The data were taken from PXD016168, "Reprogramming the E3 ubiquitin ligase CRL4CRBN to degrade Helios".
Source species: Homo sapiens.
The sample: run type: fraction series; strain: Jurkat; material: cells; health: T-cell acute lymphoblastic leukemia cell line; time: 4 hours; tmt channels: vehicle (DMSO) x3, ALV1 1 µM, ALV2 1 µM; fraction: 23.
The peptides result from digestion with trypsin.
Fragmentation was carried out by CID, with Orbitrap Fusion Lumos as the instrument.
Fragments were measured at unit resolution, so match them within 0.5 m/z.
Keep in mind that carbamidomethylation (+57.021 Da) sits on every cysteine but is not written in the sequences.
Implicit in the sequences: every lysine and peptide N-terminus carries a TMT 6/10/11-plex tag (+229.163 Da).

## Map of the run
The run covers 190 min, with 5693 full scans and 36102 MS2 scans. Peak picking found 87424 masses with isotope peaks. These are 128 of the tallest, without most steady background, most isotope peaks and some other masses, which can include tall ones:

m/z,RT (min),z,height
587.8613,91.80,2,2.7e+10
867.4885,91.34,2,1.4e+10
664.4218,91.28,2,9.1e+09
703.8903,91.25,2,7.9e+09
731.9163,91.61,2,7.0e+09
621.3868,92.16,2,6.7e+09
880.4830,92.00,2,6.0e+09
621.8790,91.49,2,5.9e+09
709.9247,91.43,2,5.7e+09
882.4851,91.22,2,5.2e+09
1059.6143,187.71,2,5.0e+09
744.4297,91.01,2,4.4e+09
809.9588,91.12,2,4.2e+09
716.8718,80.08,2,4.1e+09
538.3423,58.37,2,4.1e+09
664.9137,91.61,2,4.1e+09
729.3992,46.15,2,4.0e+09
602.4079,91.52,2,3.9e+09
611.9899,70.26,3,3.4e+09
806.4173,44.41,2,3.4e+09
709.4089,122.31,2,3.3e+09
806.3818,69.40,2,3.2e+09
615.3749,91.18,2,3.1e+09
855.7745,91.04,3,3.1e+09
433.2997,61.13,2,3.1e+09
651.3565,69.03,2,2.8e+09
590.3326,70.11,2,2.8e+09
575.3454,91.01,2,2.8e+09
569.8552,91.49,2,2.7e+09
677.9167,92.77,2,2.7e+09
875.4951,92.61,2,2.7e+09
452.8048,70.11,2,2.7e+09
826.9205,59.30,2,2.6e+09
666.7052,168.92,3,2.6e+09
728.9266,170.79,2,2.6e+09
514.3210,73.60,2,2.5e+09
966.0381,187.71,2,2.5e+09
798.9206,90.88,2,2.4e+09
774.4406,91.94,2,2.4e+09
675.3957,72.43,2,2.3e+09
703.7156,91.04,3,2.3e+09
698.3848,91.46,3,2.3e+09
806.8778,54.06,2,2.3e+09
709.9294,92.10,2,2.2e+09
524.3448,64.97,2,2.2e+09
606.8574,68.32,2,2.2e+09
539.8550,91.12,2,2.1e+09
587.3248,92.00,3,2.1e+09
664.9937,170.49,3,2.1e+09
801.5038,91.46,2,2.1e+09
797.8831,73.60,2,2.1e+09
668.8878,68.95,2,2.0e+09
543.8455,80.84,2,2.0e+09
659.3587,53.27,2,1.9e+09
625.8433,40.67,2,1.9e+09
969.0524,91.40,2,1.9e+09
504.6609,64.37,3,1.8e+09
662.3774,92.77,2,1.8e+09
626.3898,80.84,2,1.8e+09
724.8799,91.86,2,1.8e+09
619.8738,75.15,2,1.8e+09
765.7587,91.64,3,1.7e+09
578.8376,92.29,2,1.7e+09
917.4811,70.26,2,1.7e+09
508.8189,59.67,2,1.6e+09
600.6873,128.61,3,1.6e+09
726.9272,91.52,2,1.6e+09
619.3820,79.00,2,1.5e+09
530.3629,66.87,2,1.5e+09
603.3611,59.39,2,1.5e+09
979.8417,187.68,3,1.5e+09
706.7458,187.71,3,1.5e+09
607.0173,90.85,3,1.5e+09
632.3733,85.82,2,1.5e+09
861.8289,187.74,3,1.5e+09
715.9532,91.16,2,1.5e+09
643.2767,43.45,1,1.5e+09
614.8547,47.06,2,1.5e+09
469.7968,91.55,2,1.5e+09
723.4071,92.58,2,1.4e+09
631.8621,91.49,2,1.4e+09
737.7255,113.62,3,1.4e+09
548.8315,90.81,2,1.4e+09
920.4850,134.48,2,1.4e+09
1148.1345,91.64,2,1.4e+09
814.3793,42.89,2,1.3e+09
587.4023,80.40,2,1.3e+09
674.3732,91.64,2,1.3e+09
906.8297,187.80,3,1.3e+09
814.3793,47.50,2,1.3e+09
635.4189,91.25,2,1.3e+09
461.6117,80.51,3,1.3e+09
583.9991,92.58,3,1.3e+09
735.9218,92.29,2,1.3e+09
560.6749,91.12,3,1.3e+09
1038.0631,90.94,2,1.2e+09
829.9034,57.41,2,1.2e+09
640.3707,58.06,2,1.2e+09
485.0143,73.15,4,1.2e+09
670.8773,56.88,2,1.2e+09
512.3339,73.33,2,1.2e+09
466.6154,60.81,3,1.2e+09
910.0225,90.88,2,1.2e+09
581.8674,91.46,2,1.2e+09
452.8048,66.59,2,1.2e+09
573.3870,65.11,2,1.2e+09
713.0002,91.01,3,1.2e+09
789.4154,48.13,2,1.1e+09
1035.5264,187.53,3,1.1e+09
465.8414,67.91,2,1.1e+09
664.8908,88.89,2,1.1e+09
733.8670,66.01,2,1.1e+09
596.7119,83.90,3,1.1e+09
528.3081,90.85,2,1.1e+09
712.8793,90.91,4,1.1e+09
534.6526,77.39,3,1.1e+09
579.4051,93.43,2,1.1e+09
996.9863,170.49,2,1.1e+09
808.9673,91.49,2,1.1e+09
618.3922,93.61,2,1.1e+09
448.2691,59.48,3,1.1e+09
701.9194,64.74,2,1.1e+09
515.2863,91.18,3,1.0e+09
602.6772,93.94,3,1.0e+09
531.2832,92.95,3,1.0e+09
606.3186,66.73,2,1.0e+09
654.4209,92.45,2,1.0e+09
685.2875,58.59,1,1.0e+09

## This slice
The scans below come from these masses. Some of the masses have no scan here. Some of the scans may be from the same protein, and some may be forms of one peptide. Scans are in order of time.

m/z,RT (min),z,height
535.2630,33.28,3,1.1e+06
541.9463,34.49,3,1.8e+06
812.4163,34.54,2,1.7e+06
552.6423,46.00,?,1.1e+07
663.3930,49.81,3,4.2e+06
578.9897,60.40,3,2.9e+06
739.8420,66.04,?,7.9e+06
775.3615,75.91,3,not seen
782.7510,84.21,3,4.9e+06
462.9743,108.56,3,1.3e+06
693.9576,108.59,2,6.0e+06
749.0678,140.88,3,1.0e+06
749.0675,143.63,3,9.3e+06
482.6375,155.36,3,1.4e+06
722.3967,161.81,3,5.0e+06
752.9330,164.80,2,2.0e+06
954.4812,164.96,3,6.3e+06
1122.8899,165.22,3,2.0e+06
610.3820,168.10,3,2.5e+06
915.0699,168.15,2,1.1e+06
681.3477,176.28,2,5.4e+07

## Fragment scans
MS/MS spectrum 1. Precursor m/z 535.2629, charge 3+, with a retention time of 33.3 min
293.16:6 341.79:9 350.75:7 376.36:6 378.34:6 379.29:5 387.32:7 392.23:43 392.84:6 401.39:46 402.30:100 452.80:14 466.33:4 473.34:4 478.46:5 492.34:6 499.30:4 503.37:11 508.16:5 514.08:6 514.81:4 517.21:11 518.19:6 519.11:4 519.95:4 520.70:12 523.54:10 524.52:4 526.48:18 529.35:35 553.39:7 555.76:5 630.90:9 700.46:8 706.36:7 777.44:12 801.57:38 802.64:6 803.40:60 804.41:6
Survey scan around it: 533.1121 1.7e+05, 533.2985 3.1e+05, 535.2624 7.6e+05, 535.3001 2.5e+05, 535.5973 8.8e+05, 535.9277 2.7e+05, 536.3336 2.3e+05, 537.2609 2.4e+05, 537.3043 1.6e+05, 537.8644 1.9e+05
Fragment assignments: 706.36 is y6, 803.40 is y7 +P, 402.30 is y7^2, 452.80 is y8^2 +T, 526.48 is y9^2 +F, 466.33 is b2 +HV, 553.39 is b3 +S, 700.46 is b4 +F, 350.75 is b4^2, 801.57 is b5 +T, 401.39 is b5^2, 478.46 is b7^2 +PG, 341.79 is b4-18^2, 517.21 is y4-17 or y9-18^2, 529.35 is precursor-18^3, 802.64 is b5+i, 804.41 is y7+i
Peptide: HVSFTPGDDM[Oxidation]PR [99%]
From: Adenomatous polyposis coli protein (APC, P25054)

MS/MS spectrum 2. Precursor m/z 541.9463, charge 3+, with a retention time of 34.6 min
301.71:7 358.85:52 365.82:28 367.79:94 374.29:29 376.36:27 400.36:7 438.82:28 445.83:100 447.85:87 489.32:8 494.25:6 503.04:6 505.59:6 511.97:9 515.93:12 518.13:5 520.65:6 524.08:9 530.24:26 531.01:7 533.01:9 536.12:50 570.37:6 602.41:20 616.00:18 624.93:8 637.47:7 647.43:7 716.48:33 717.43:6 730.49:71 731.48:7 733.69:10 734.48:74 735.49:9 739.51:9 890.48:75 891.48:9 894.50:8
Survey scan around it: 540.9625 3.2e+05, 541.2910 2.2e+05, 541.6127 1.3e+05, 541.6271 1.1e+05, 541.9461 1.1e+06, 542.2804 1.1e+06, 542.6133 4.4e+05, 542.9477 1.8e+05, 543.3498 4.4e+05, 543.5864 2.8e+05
Fragment assignments: 376.36 is y1 +K, 637.47 is y3 +TC, 734.48 is y4 +P, 367.79 is y4^2, 894.50 is y5 +C, 447.85 is y5^2, 511.97 is y6^2 +Q, 489.32 is b3 +DGS, 602.41 is b4 +L, 301.71 is b4^2, 730.49 is b5 +Q, 365.82 is b5^2, 890.48 is b6 +C, 445.83 is b6^2, 494.25 is b7^2 +P, 624.93 is b9^2 +TC, 716.48 is y4-18, 438.82 is y5-18^2, 616.00 is b9-18^2, 374.29 is a2, 536.12 is precursor-18^3, 731.48 is b5+i, 735.49 is y4+i, 891.48 is b6+i
Peptide: DGSLQCPTCK [99%]
From: E3 ubiquitin-protein ligase DTX1 (DTX1, Q86Y01) (or a close relative)

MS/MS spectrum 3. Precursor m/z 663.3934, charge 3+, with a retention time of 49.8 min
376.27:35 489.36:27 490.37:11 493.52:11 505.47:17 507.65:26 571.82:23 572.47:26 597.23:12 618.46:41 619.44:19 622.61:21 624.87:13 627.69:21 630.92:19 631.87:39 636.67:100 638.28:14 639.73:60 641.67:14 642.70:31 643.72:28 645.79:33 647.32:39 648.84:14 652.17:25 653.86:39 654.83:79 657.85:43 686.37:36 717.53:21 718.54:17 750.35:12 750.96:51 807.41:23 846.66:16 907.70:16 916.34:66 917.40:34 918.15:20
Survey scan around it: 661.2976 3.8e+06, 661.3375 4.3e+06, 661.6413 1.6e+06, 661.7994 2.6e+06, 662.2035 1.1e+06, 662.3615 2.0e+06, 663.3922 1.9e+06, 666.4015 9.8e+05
Fragment assignments: 376.27 is y1 +K, 489.36 is y2 +L, 618.46 is y3 +E, 717.53 is y4 +V, 846.66 is y5 +E, 507.65 is b5^2, 571.82 is b6^2 +E, 636.67 is b7^2 +E, 686.37 is b8^2 +V, 750.35 is b9^2 +E, 807.41 is b10^2 +L, 490.37 is y2+i, 619.44 is y3+i
Peptide: KNSPQEEVELK [99%]
From: BAG family molecular chaperone regulator 1 (BAG1, Q99933)

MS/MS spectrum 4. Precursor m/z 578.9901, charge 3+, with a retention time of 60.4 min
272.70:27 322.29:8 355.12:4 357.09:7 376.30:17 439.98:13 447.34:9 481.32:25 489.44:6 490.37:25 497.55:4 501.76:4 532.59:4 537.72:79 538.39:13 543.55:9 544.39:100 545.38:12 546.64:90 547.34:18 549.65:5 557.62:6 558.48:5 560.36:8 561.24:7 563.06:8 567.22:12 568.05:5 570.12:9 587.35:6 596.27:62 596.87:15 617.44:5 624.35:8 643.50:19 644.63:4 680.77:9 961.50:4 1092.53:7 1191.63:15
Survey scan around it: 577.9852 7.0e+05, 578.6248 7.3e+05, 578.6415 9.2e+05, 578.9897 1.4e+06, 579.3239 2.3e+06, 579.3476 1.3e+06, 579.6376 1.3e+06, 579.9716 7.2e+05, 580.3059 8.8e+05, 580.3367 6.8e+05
Fragment assignments: 376.30 is y1 +K, 447.34 is y2 +A, 544.39 is y3 +P, 272.70 is y3^2, 643.50 is y4 +V, 322.29 is y4^2, 567.22 is y8^2, 439.98 is b5^2, 490.37 is b6^2 +T, 1092.53 is b7 +L, 546.64 is b7^2, 1191.63 is b8 +V, 596.27 is b8^2, 961.50 is b6-18, 481.32 is b6-18^2, 537.72 is b7-18^2, 587.35 is b8-18^2, 545.38 is y3+i, 644.63 is y4+i
Peptide: EM[Oxidation]PM[Oxidation]QTLVPAK [99%]
From: Prosaposin (PSAP, P07602)

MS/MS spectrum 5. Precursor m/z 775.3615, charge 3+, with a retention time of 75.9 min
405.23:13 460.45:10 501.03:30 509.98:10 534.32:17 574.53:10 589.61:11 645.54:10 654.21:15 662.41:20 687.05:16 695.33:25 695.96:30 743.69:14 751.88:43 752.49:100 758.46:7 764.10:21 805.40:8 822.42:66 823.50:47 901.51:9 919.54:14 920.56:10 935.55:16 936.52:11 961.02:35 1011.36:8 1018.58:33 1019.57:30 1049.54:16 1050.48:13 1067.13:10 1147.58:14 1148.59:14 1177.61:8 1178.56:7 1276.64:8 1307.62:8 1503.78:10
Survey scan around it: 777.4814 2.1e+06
Fragment assignments: 405.23 is y3 +TER, 534.32 is y4 +E, 662.41 is y5 +Q, 822.42 is y6 +C, 935.55 is y7 +I, 1049.54 is y8 +N, 1177.61 is y9 +Q, 589.61 is y9^2, 654.21 is y10^2 +E, 919.54 is b6, 460.45 is b6^2, 1018.58 is b7 +V, 509.98 is b7^2, 1147.58 is b8 +E, 574.53 is b8^2, 695.33 is b10^2 +QN, 751.88 is b11^2 +I, 1011.36 is b15^2, 805.40 is y6-17, 901.51 is b6-18, 920.56 is b6+i, 936.52 is y7+i, 1050.48 is y8+i, 1178.56 is y9+i
Peptide: LAECDTVEQNICQETER [99%]
From: BAG family molecular chaperone regulator 1 (BAG1, Q99933)

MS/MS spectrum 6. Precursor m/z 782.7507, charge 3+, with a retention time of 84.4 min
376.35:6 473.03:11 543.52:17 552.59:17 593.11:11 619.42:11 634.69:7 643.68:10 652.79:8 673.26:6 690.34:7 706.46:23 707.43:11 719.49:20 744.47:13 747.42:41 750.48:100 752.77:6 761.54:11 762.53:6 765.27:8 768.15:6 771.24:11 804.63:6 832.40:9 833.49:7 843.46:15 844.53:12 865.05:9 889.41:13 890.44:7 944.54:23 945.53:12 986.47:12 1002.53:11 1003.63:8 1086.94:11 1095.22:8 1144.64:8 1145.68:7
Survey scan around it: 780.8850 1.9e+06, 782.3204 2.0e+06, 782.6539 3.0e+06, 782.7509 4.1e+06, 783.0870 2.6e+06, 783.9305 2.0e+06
Fragment assignments: 376.35 is y1 +K, 619.42 is y3 +NE, 706.46 is y4 +S, 843.46 is y5 +H, 944.54 is y6 +T, 473.03 is y6^2, 1144.64 is y8 +TV, 690.34 is b4, 761.54 is b5 +A, 832.40 is b6 +A, 889.41 is b7 +G, 1002.53 is b8 +L, 552.59 is b9^2 +T, 652.79 is b11^2 +VT, 543.52 is b9-18^2, 593.11 is b10-18^2, 707.43 is y4+i, 762.53 is b5+i, 890.44 is b7+i, 945.53 is y6+i, 1003.63 is b8+i, 1145.68 is y8+i
Peptide: EEMAAAGLTVTVTHSNEK [99%]
From: BAG family molecular chaperone regulator 1 (BAG1, Q99933)

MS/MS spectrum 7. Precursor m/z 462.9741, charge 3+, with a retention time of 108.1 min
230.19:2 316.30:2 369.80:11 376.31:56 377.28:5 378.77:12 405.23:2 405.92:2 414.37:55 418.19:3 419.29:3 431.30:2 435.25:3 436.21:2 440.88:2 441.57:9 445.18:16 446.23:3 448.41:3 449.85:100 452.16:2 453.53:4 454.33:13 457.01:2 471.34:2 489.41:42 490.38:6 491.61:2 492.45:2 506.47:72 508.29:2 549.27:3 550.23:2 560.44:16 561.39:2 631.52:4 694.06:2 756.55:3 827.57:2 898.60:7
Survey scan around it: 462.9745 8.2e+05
Fragment assignments: 376.31 is y1 +K, 489.41 is y2 +I, 560.44 is y3 +A, 631.52 is y4 +A, 471.34 is b3 +GLA, 756.55 is b6 +LTA, 378.77 is b6^2, 827.57 is b7 +A, 414.37 is b7^2, 898.60 is b8 +A, 449.85 is b8^2, 506.47 is b9^2 +I, 454.33 is b3-17, 369.80 is b6-18^2, 440.88 is b8-18^2, 377.28 is y1+i, 490.38 is y2+i, 561.39 is y3+i
Peptide: GLALTAAAIK [99%]
From: Sorting nexin-29 (SNX29, Q8TEQ0)

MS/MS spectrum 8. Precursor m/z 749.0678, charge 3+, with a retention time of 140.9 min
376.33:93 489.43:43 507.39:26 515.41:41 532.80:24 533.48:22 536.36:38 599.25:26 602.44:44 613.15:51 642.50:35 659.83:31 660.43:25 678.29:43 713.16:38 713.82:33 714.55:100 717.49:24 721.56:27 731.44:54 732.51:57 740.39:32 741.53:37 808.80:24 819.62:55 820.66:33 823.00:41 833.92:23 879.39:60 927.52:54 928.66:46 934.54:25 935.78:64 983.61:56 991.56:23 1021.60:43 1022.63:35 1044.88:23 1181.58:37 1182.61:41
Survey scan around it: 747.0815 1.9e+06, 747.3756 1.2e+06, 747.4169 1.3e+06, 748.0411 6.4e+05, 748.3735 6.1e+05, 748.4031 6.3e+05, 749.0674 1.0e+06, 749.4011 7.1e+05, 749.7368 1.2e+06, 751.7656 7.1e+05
Fragment assignments: 376.33 is y1 +K, 489.43 is y2 +I, 602.44 is y3 +L, 819.62 is y5 +GC, 934.54 is y6 +D, 1021.60 is y7 +S, 1181.58 is y8 +C, 659.83 is y9^2 +H, 642.50 is b4, 741.53 is b5 +V, 927.52 is b6 +W, 532.80 is b7^2 +H, 613.15 is b8^2 +C, 713.82 is b10^2 +SD, 879.39 is b13^2 +GCL, 935.78 is b14^2 +I, 820.66 is y5+i, 1022.63 is y7+i
Peptide: IEGIVWHCSDGCLIK [99%]
From: RNA ligase 1 (RLIG1, Q8N999)

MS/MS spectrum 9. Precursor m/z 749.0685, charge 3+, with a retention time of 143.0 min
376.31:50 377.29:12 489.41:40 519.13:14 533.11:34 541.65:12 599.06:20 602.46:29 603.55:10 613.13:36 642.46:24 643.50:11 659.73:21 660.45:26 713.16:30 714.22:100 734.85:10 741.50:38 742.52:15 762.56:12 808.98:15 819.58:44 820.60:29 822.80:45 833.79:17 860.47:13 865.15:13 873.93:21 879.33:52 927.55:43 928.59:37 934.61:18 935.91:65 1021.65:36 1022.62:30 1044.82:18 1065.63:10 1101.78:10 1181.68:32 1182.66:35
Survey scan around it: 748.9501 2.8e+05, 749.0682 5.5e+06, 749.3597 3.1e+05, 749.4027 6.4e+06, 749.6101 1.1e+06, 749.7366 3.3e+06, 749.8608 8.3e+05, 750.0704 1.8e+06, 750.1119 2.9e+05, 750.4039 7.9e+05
Same precursor as scan 8, but 2 min later. Recurring here: scan 8's y1, y2, y3, y5, y6, y7, y8 and y9^2.
Fragment assignments: 376.31 is y1 +K, 489.41 is y2 +I, 602.46 is y3 +L, 762.56 is y4 +C, 819.58 is y5 +G, 934.61 is y6 +D, 1021.65 is y7 +S, 1181.68 is y8 +C, 659.73 is y9^2 +H, 642.46 is b4, 741.50 is b5 +V, 927.55 is b6 +W, 533.11 is b7^2 +H, 613.13 is b8^2 +C, 714.22 is b10^2 +SD, 822.80 is b12^2 +GC, 879.33 is b13^2 +L, 935.91 is b14^2 +I, 377.29 is y1+i, 603.55 is y3+i, 643.50 is b4+i, 820.60 is y5+i
Peptide: IEGIVWHCSDGCLIK [99%]
From: RNA ligase 1 (RLIG1, Q8N999)

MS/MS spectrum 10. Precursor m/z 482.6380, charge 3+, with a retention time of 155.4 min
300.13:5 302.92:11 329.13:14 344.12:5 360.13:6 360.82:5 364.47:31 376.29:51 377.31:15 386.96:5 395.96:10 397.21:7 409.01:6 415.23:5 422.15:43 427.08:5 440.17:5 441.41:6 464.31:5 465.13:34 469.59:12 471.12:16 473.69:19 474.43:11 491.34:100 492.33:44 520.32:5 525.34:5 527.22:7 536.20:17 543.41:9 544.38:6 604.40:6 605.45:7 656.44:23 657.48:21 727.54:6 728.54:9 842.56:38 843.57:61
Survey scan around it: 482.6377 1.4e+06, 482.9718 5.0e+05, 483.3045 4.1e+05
Fragment assignments: 376.29 is y1 +K, 491.34 is y2 +D, 604.40 is y3 +L, 302.92 is y3^2, 395.96 is y5^2 +AD, 543.41 is b3 +SLL, 656.44 is b4 +L, 329.13 is b4^2, 727.54 is b5 +A, 364.47 is b5^2, 842.56 is b6 +D, 422.15 is b6^2, 536.20 is b8^2 +LD, 525.34 is b3-18, 469.59 is b7-18^2, 377.31 is y1+i, 492.33 is y2+i
Peptide: SLLLADLDK [99%]
From: Adenomatous polyposis coli protein (APC, P25054)

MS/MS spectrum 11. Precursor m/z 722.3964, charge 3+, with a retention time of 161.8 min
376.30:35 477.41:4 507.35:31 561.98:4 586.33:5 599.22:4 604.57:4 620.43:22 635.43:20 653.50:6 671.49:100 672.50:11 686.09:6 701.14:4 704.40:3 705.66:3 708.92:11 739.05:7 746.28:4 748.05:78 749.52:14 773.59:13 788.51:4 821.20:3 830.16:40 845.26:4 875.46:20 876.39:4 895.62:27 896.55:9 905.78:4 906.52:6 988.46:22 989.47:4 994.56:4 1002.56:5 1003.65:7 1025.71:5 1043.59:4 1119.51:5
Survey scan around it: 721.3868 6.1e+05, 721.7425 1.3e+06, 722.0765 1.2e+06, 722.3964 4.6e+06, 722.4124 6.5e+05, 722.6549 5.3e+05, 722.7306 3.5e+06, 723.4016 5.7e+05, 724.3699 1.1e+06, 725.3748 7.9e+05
Fragment assignments: 376.30 is y1 +K, 507.35 is y2 +M, 620.43 is y3 +L, 749.52 is y4 +E, 896.55 is y5 +F, 1043.59 is y6 +M[Oxidation], 586.33 is y7^2 +Q, 748.05 is y10^2 +PPE, 671.49 is b5, 994.56 is b8 +PPE, 561.98 is b9^2 +Q, 635.43 is b10^2 +M[Oxidation], 708.92 is b11^2 +F, 773.59 is b12^2 +E, 830.16 is b13^2 +L, 895.62 is b14^2 +M, 739.05 is y10-18^2, 653.50 is b5-18, 672.50 is b5+i
Peptide: AVASLPPEQM[Oxidation]FELMK [99%]
From: Cleavage stimulation factor subunit 2 (CSTF2, P33240) (or a close relative)

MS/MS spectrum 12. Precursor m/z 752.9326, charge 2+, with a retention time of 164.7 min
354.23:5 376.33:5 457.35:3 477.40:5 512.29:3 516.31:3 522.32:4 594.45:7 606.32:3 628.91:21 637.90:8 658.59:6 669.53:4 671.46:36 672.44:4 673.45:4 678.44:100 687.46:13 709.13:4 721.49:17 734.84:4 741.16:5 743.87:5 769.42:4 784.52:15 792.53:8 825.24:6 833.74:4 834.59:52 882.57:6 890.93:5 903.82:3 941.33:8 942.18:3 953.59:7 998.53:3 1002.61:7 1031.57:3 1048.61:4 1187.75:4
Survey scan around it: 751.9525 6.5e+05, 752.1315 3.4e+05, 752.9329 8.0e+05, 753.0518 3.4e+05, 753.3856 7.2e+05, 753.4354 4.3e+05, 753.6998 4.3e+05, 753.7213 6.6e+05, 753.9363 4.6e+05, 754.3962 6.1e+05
Fragment assignments: 671.46 is y7, 784.52 is y8 +L, 1048.61 is y10 +TY, 457.35 is b2 +NI, 721.49 is b4 +TY, 834.59 is b5 +L, 1002.61 is b7 +PA, 1187.75 is b9 +GQ, 1031.57 is y10-17, 672.44 is y7+i
Peptide: NITYLPAGQSVL [90%]
From: Prohibitin 1 (PHB1, P35232)

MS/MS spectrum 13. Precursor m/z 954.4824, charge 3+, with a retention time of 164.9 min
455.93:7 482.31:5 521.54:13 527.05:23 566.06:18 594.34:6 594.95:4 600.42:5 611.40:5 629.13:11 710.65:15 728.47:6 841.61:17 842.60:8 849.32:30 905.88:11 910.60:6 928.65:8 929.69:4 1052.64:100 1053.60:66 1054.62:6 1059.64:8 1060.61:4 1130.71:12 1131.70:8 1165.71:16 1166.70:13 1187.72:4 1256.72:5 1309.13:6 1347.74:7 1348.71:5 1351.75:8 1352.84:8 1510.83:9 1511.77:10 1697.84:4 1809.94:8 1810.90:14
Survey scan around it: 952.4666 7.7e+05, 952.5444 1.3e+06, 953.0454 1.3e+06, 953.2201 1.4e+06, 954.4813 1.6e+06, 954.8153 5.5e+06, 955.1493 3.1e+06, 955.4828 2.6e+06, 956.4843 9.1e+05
Fragment assignments: 482.31 is y4, 611.40 is y5 +E, 1052.64 is y10, 527.05 is y10^2, 1165.71 is y11 +L, 1351.75 is y12 +W, 600.42 is b3 +EIQ, 728.47 is b4 +Q, 841.61 is b5 +L, 928.65 is b6 +S, 1059.64 is b7 +M, 1130.71 is b8 +A, 566.06 is b8^2, 1187.72 is b9 +G, 1347.74 is b10 +C, 1510.83 is b11 +Y, 849.32 is b12^2 +W, 1809.94 is b13 +L, 905.88 is b13^2, 1309.13 is b21^2, 594.34 is y5-17, 910.60 is b6-18, 842.60 is b5+i, 929.69 is b6+i, 1053.60 is y10+i, 1060.61 is b7+i, 1166.70 is y11+i, 1348.71 is b10+i, 1352.84 is y12+i, 1511.77 is b11+i
Peptide: EIQQLSMAGCYWLPGSTVEHVAR [99%]
From: F-box/LRR-repeat protein 18 (FBXL18, Q96ME1)

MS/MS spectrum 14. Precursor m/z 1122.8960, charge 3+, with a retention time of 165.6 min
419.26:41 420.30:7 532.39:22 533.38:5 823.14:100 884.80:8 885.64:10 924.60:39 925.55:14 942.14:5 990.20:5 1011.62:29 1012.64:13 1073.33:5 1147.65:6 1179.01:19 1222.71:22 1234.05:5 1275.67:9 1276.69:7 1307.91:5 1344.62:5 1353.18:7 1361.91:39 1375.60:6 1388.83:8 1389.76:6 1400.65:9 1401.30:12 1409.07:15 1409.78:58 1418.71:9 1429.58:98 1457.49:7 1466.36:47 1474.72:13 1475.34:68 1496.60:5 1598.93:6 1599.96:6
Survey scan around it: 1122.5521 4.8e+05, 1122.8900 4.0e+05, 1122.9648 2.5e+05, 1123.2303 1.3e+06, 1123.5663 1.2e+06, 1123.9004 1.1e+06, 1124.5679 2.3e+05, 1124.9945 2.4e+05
Fragment assignments: 419.26 is y3 +PFR, 532.39 is y4 +I, 1147.65 is y10, 1275.67 is y11 +Q, 1388.83 is y12 +I, 1073.33 is y19^2, 1179.01 is y21^2 +PN, 924.60 is b7, 1011.62 is b8 +S, 1222.71 is b10 +PN, 990.20 is b17^2, 1361.91 is b24^2, 1474.72 is b26^2 +II, 1598.93 is y14-18, 420.30 is y3+i, 533.38 is y4+i, 925.55 is b7+i, 1012.64 is b8+i, 1276.69 is y11+i, 1389.76 is y12+i, 1599.96 is y14-18+i
Peptide: PGPTQTLSPNGENNNDIIQDNN[Deamidated]GTIIPFR [70%] / PGPTQTLSPNGENNNDIIQDN[Deamidated]NGTIIPFR [10%]
The fragments leave the site open.
From: Microtubule-associated protein RP/EB family member 2 (MAPRE2, Q15555), if the peptide is right

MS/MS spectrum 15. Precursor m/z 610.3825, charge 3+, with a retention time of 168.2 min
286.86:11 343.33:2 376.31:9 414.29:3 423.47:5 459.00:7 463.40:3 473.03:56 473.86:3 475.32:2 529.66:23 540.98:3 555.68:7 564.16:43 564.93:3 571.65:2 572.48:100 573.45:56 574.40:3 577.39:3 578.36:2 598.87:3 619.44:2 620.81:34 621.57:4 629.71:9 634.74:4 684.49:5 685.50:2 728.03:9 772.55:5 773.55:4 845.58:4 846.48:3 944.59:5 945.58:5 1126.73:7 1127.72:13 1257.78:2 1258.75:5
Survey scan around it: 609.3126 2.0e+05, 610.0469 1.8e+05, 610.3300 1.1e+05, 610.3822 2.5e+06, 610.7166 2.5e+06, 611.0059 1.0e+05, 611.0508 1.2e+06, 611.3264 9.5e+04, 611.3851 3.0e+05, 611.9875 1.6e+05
Fragment assignments: 376.31 is y1 +K, 475.32 is y2 +V, 572.48 is y3 +P, 286.86 is y3^2, 343.33 is y4^2 +I, 772.55 is y5 +S, 577.39 is b3 +AIY, 845.58 is b6 +GPN, 423.47 is b6^2, 944.59 is b7 +V, 473.03 is b7^2, 529.66 is b8^2 +I, 1257.78 is b10 +SI, 629.71 is b10^2, 540.98 is y8-18^2, 1126.73 is b9-18, 1127.72 is b9-17, 564.16 is b9-18^2, 620.81 is b10-18^2
Peptide: AIYGPNVISIPVK [99%]
From: Polyamine-transporting ATPase 13A2 (ATP13A2, Q9NQ11)

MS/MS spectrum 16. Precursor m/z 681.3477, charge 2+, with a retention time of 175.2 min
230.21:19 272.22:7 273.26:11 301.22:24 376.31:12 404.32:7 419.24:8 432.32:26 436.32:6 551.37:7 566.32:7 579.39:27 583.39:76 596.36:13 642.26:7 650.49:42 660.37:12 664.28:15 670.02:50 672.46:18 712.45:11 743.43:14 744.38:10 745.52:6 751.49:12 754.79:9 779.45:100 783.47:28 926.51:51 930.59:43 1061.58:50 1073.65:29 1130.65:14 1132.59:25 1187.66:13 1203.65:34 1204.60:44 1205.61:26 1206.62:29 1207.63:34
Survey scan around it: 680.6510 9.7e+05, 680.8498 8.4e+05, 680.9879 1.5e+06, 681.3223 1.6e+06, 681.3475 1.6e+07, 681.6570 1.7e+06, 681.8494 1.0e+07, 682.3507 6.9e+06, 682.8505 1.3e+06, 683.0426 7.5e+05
Fragment assignments: 436.32 is y4, 583.39 is y5 +F, 712.45 is y6 +E, 783.47 is y7 +A, 930.59 is y8 +F, 1061.58 is y9 +M, 301.22 is b1 +A, 432.32 is b2 +M, 579.39 is b3 +F, 650.49 is b4 +A, 779.45 is b5 +E, 926.51 is b6 +F, 1073.65 is b7 +F, 1130.65 is b8 +G, 1187.66 is b9 +G, 272.22 is y3-17, 419.24 is y4-17, 566.32 is y5-17, 273.26 is a1, 404.32 is a2, 551.37 is a3, 751.49 is a5, 672.46 is precursor-18^2
Peptide: AMFAEFFGGR [99%]
From: DnaJ homolog subfamily B member 1 (DNAJB1, P25685)

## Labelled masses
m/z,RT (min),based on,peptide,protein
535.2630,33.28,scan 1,HVSFTPGDDM[Oxidation]PR,APC
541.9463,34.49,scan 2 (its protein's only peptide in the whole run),DGSLQCPTCK,DTX1 (or a close relative) (rests on one peptide)
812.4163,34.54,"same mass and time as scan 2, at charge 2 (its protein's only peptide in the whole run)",DGSLQCPTCK,DTX1 (or a close relative) (rests on one peptide)
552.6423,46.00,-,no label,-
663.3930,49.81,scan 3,KNSPQEEVELK,BAG1
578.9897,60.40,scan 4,EM[Oxidation]PM[Oxidation]QTLVPAK,PSAP
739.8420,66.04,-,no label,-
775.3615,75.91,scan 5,LAECDTVEQNICQETER,BAG1
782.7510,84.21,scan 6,EEMAAAGLTVTVTHSNEK,BAG1
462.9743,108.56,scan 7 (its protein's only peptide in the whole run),GLALTAAAIK,SNX29 (rests on one peptide)
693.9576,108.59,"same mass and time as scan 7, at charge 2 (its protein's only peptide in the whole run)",GLALTAAAIK,SNX29 (rests on one peptide)
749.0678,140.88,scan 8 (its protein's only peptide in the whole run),IEGIVWHCSDGCLIK,RLIG1 (rests on one peptide)
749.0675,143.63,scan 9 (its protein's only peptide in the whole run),IEGIVWHCSDGCLIK,RLIG1 (rests on one peptide)
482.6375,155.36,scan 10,SLLLADLDK,APC
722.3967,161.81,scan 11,AVASLPPEQM[Oxidation]FELMK,CSTF2 (or a close relative)
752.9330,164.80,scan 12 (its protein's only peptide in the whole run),NITYLPAGQSVL,PHB1 (rests on one peptide)
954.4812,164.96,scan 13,EIQQLSMAGCYWLPGSTVEHVAR,FBXL18
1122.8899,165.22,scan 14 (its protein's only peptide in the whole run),PGPTQTLSPNGENNNDIIQDNN[Deamidated]GTIIPFR (uncertain),"MAPRE2, if the peptide is right (rests on one peptide)"
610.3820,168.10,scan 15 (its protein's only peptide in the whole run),AIYGPNVISIPVK,ATP13A2 (rests on one peptide)
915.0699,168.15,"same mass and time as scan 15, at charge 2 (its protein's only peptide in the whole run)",AIYGPNVISIPVK,ATP13A2 (rests on one peptide)
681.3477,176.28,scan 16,AMFAEFFGGR,DNAJB1

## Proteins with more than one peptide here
- Scans 1 and 10: 2 peptides of Adenomatous polyposis coli protein (APC, P25054). These scans cover residues 142-150 and 1629-1640 of its 2843 residues.
- Scans 3, 5 and 6: 3 peptides of BAG family molecular chaperone regulator 1 (BAG1, Q99933). These scans cover residues 137-154, 221-231 and 319-335 of its 345 residues.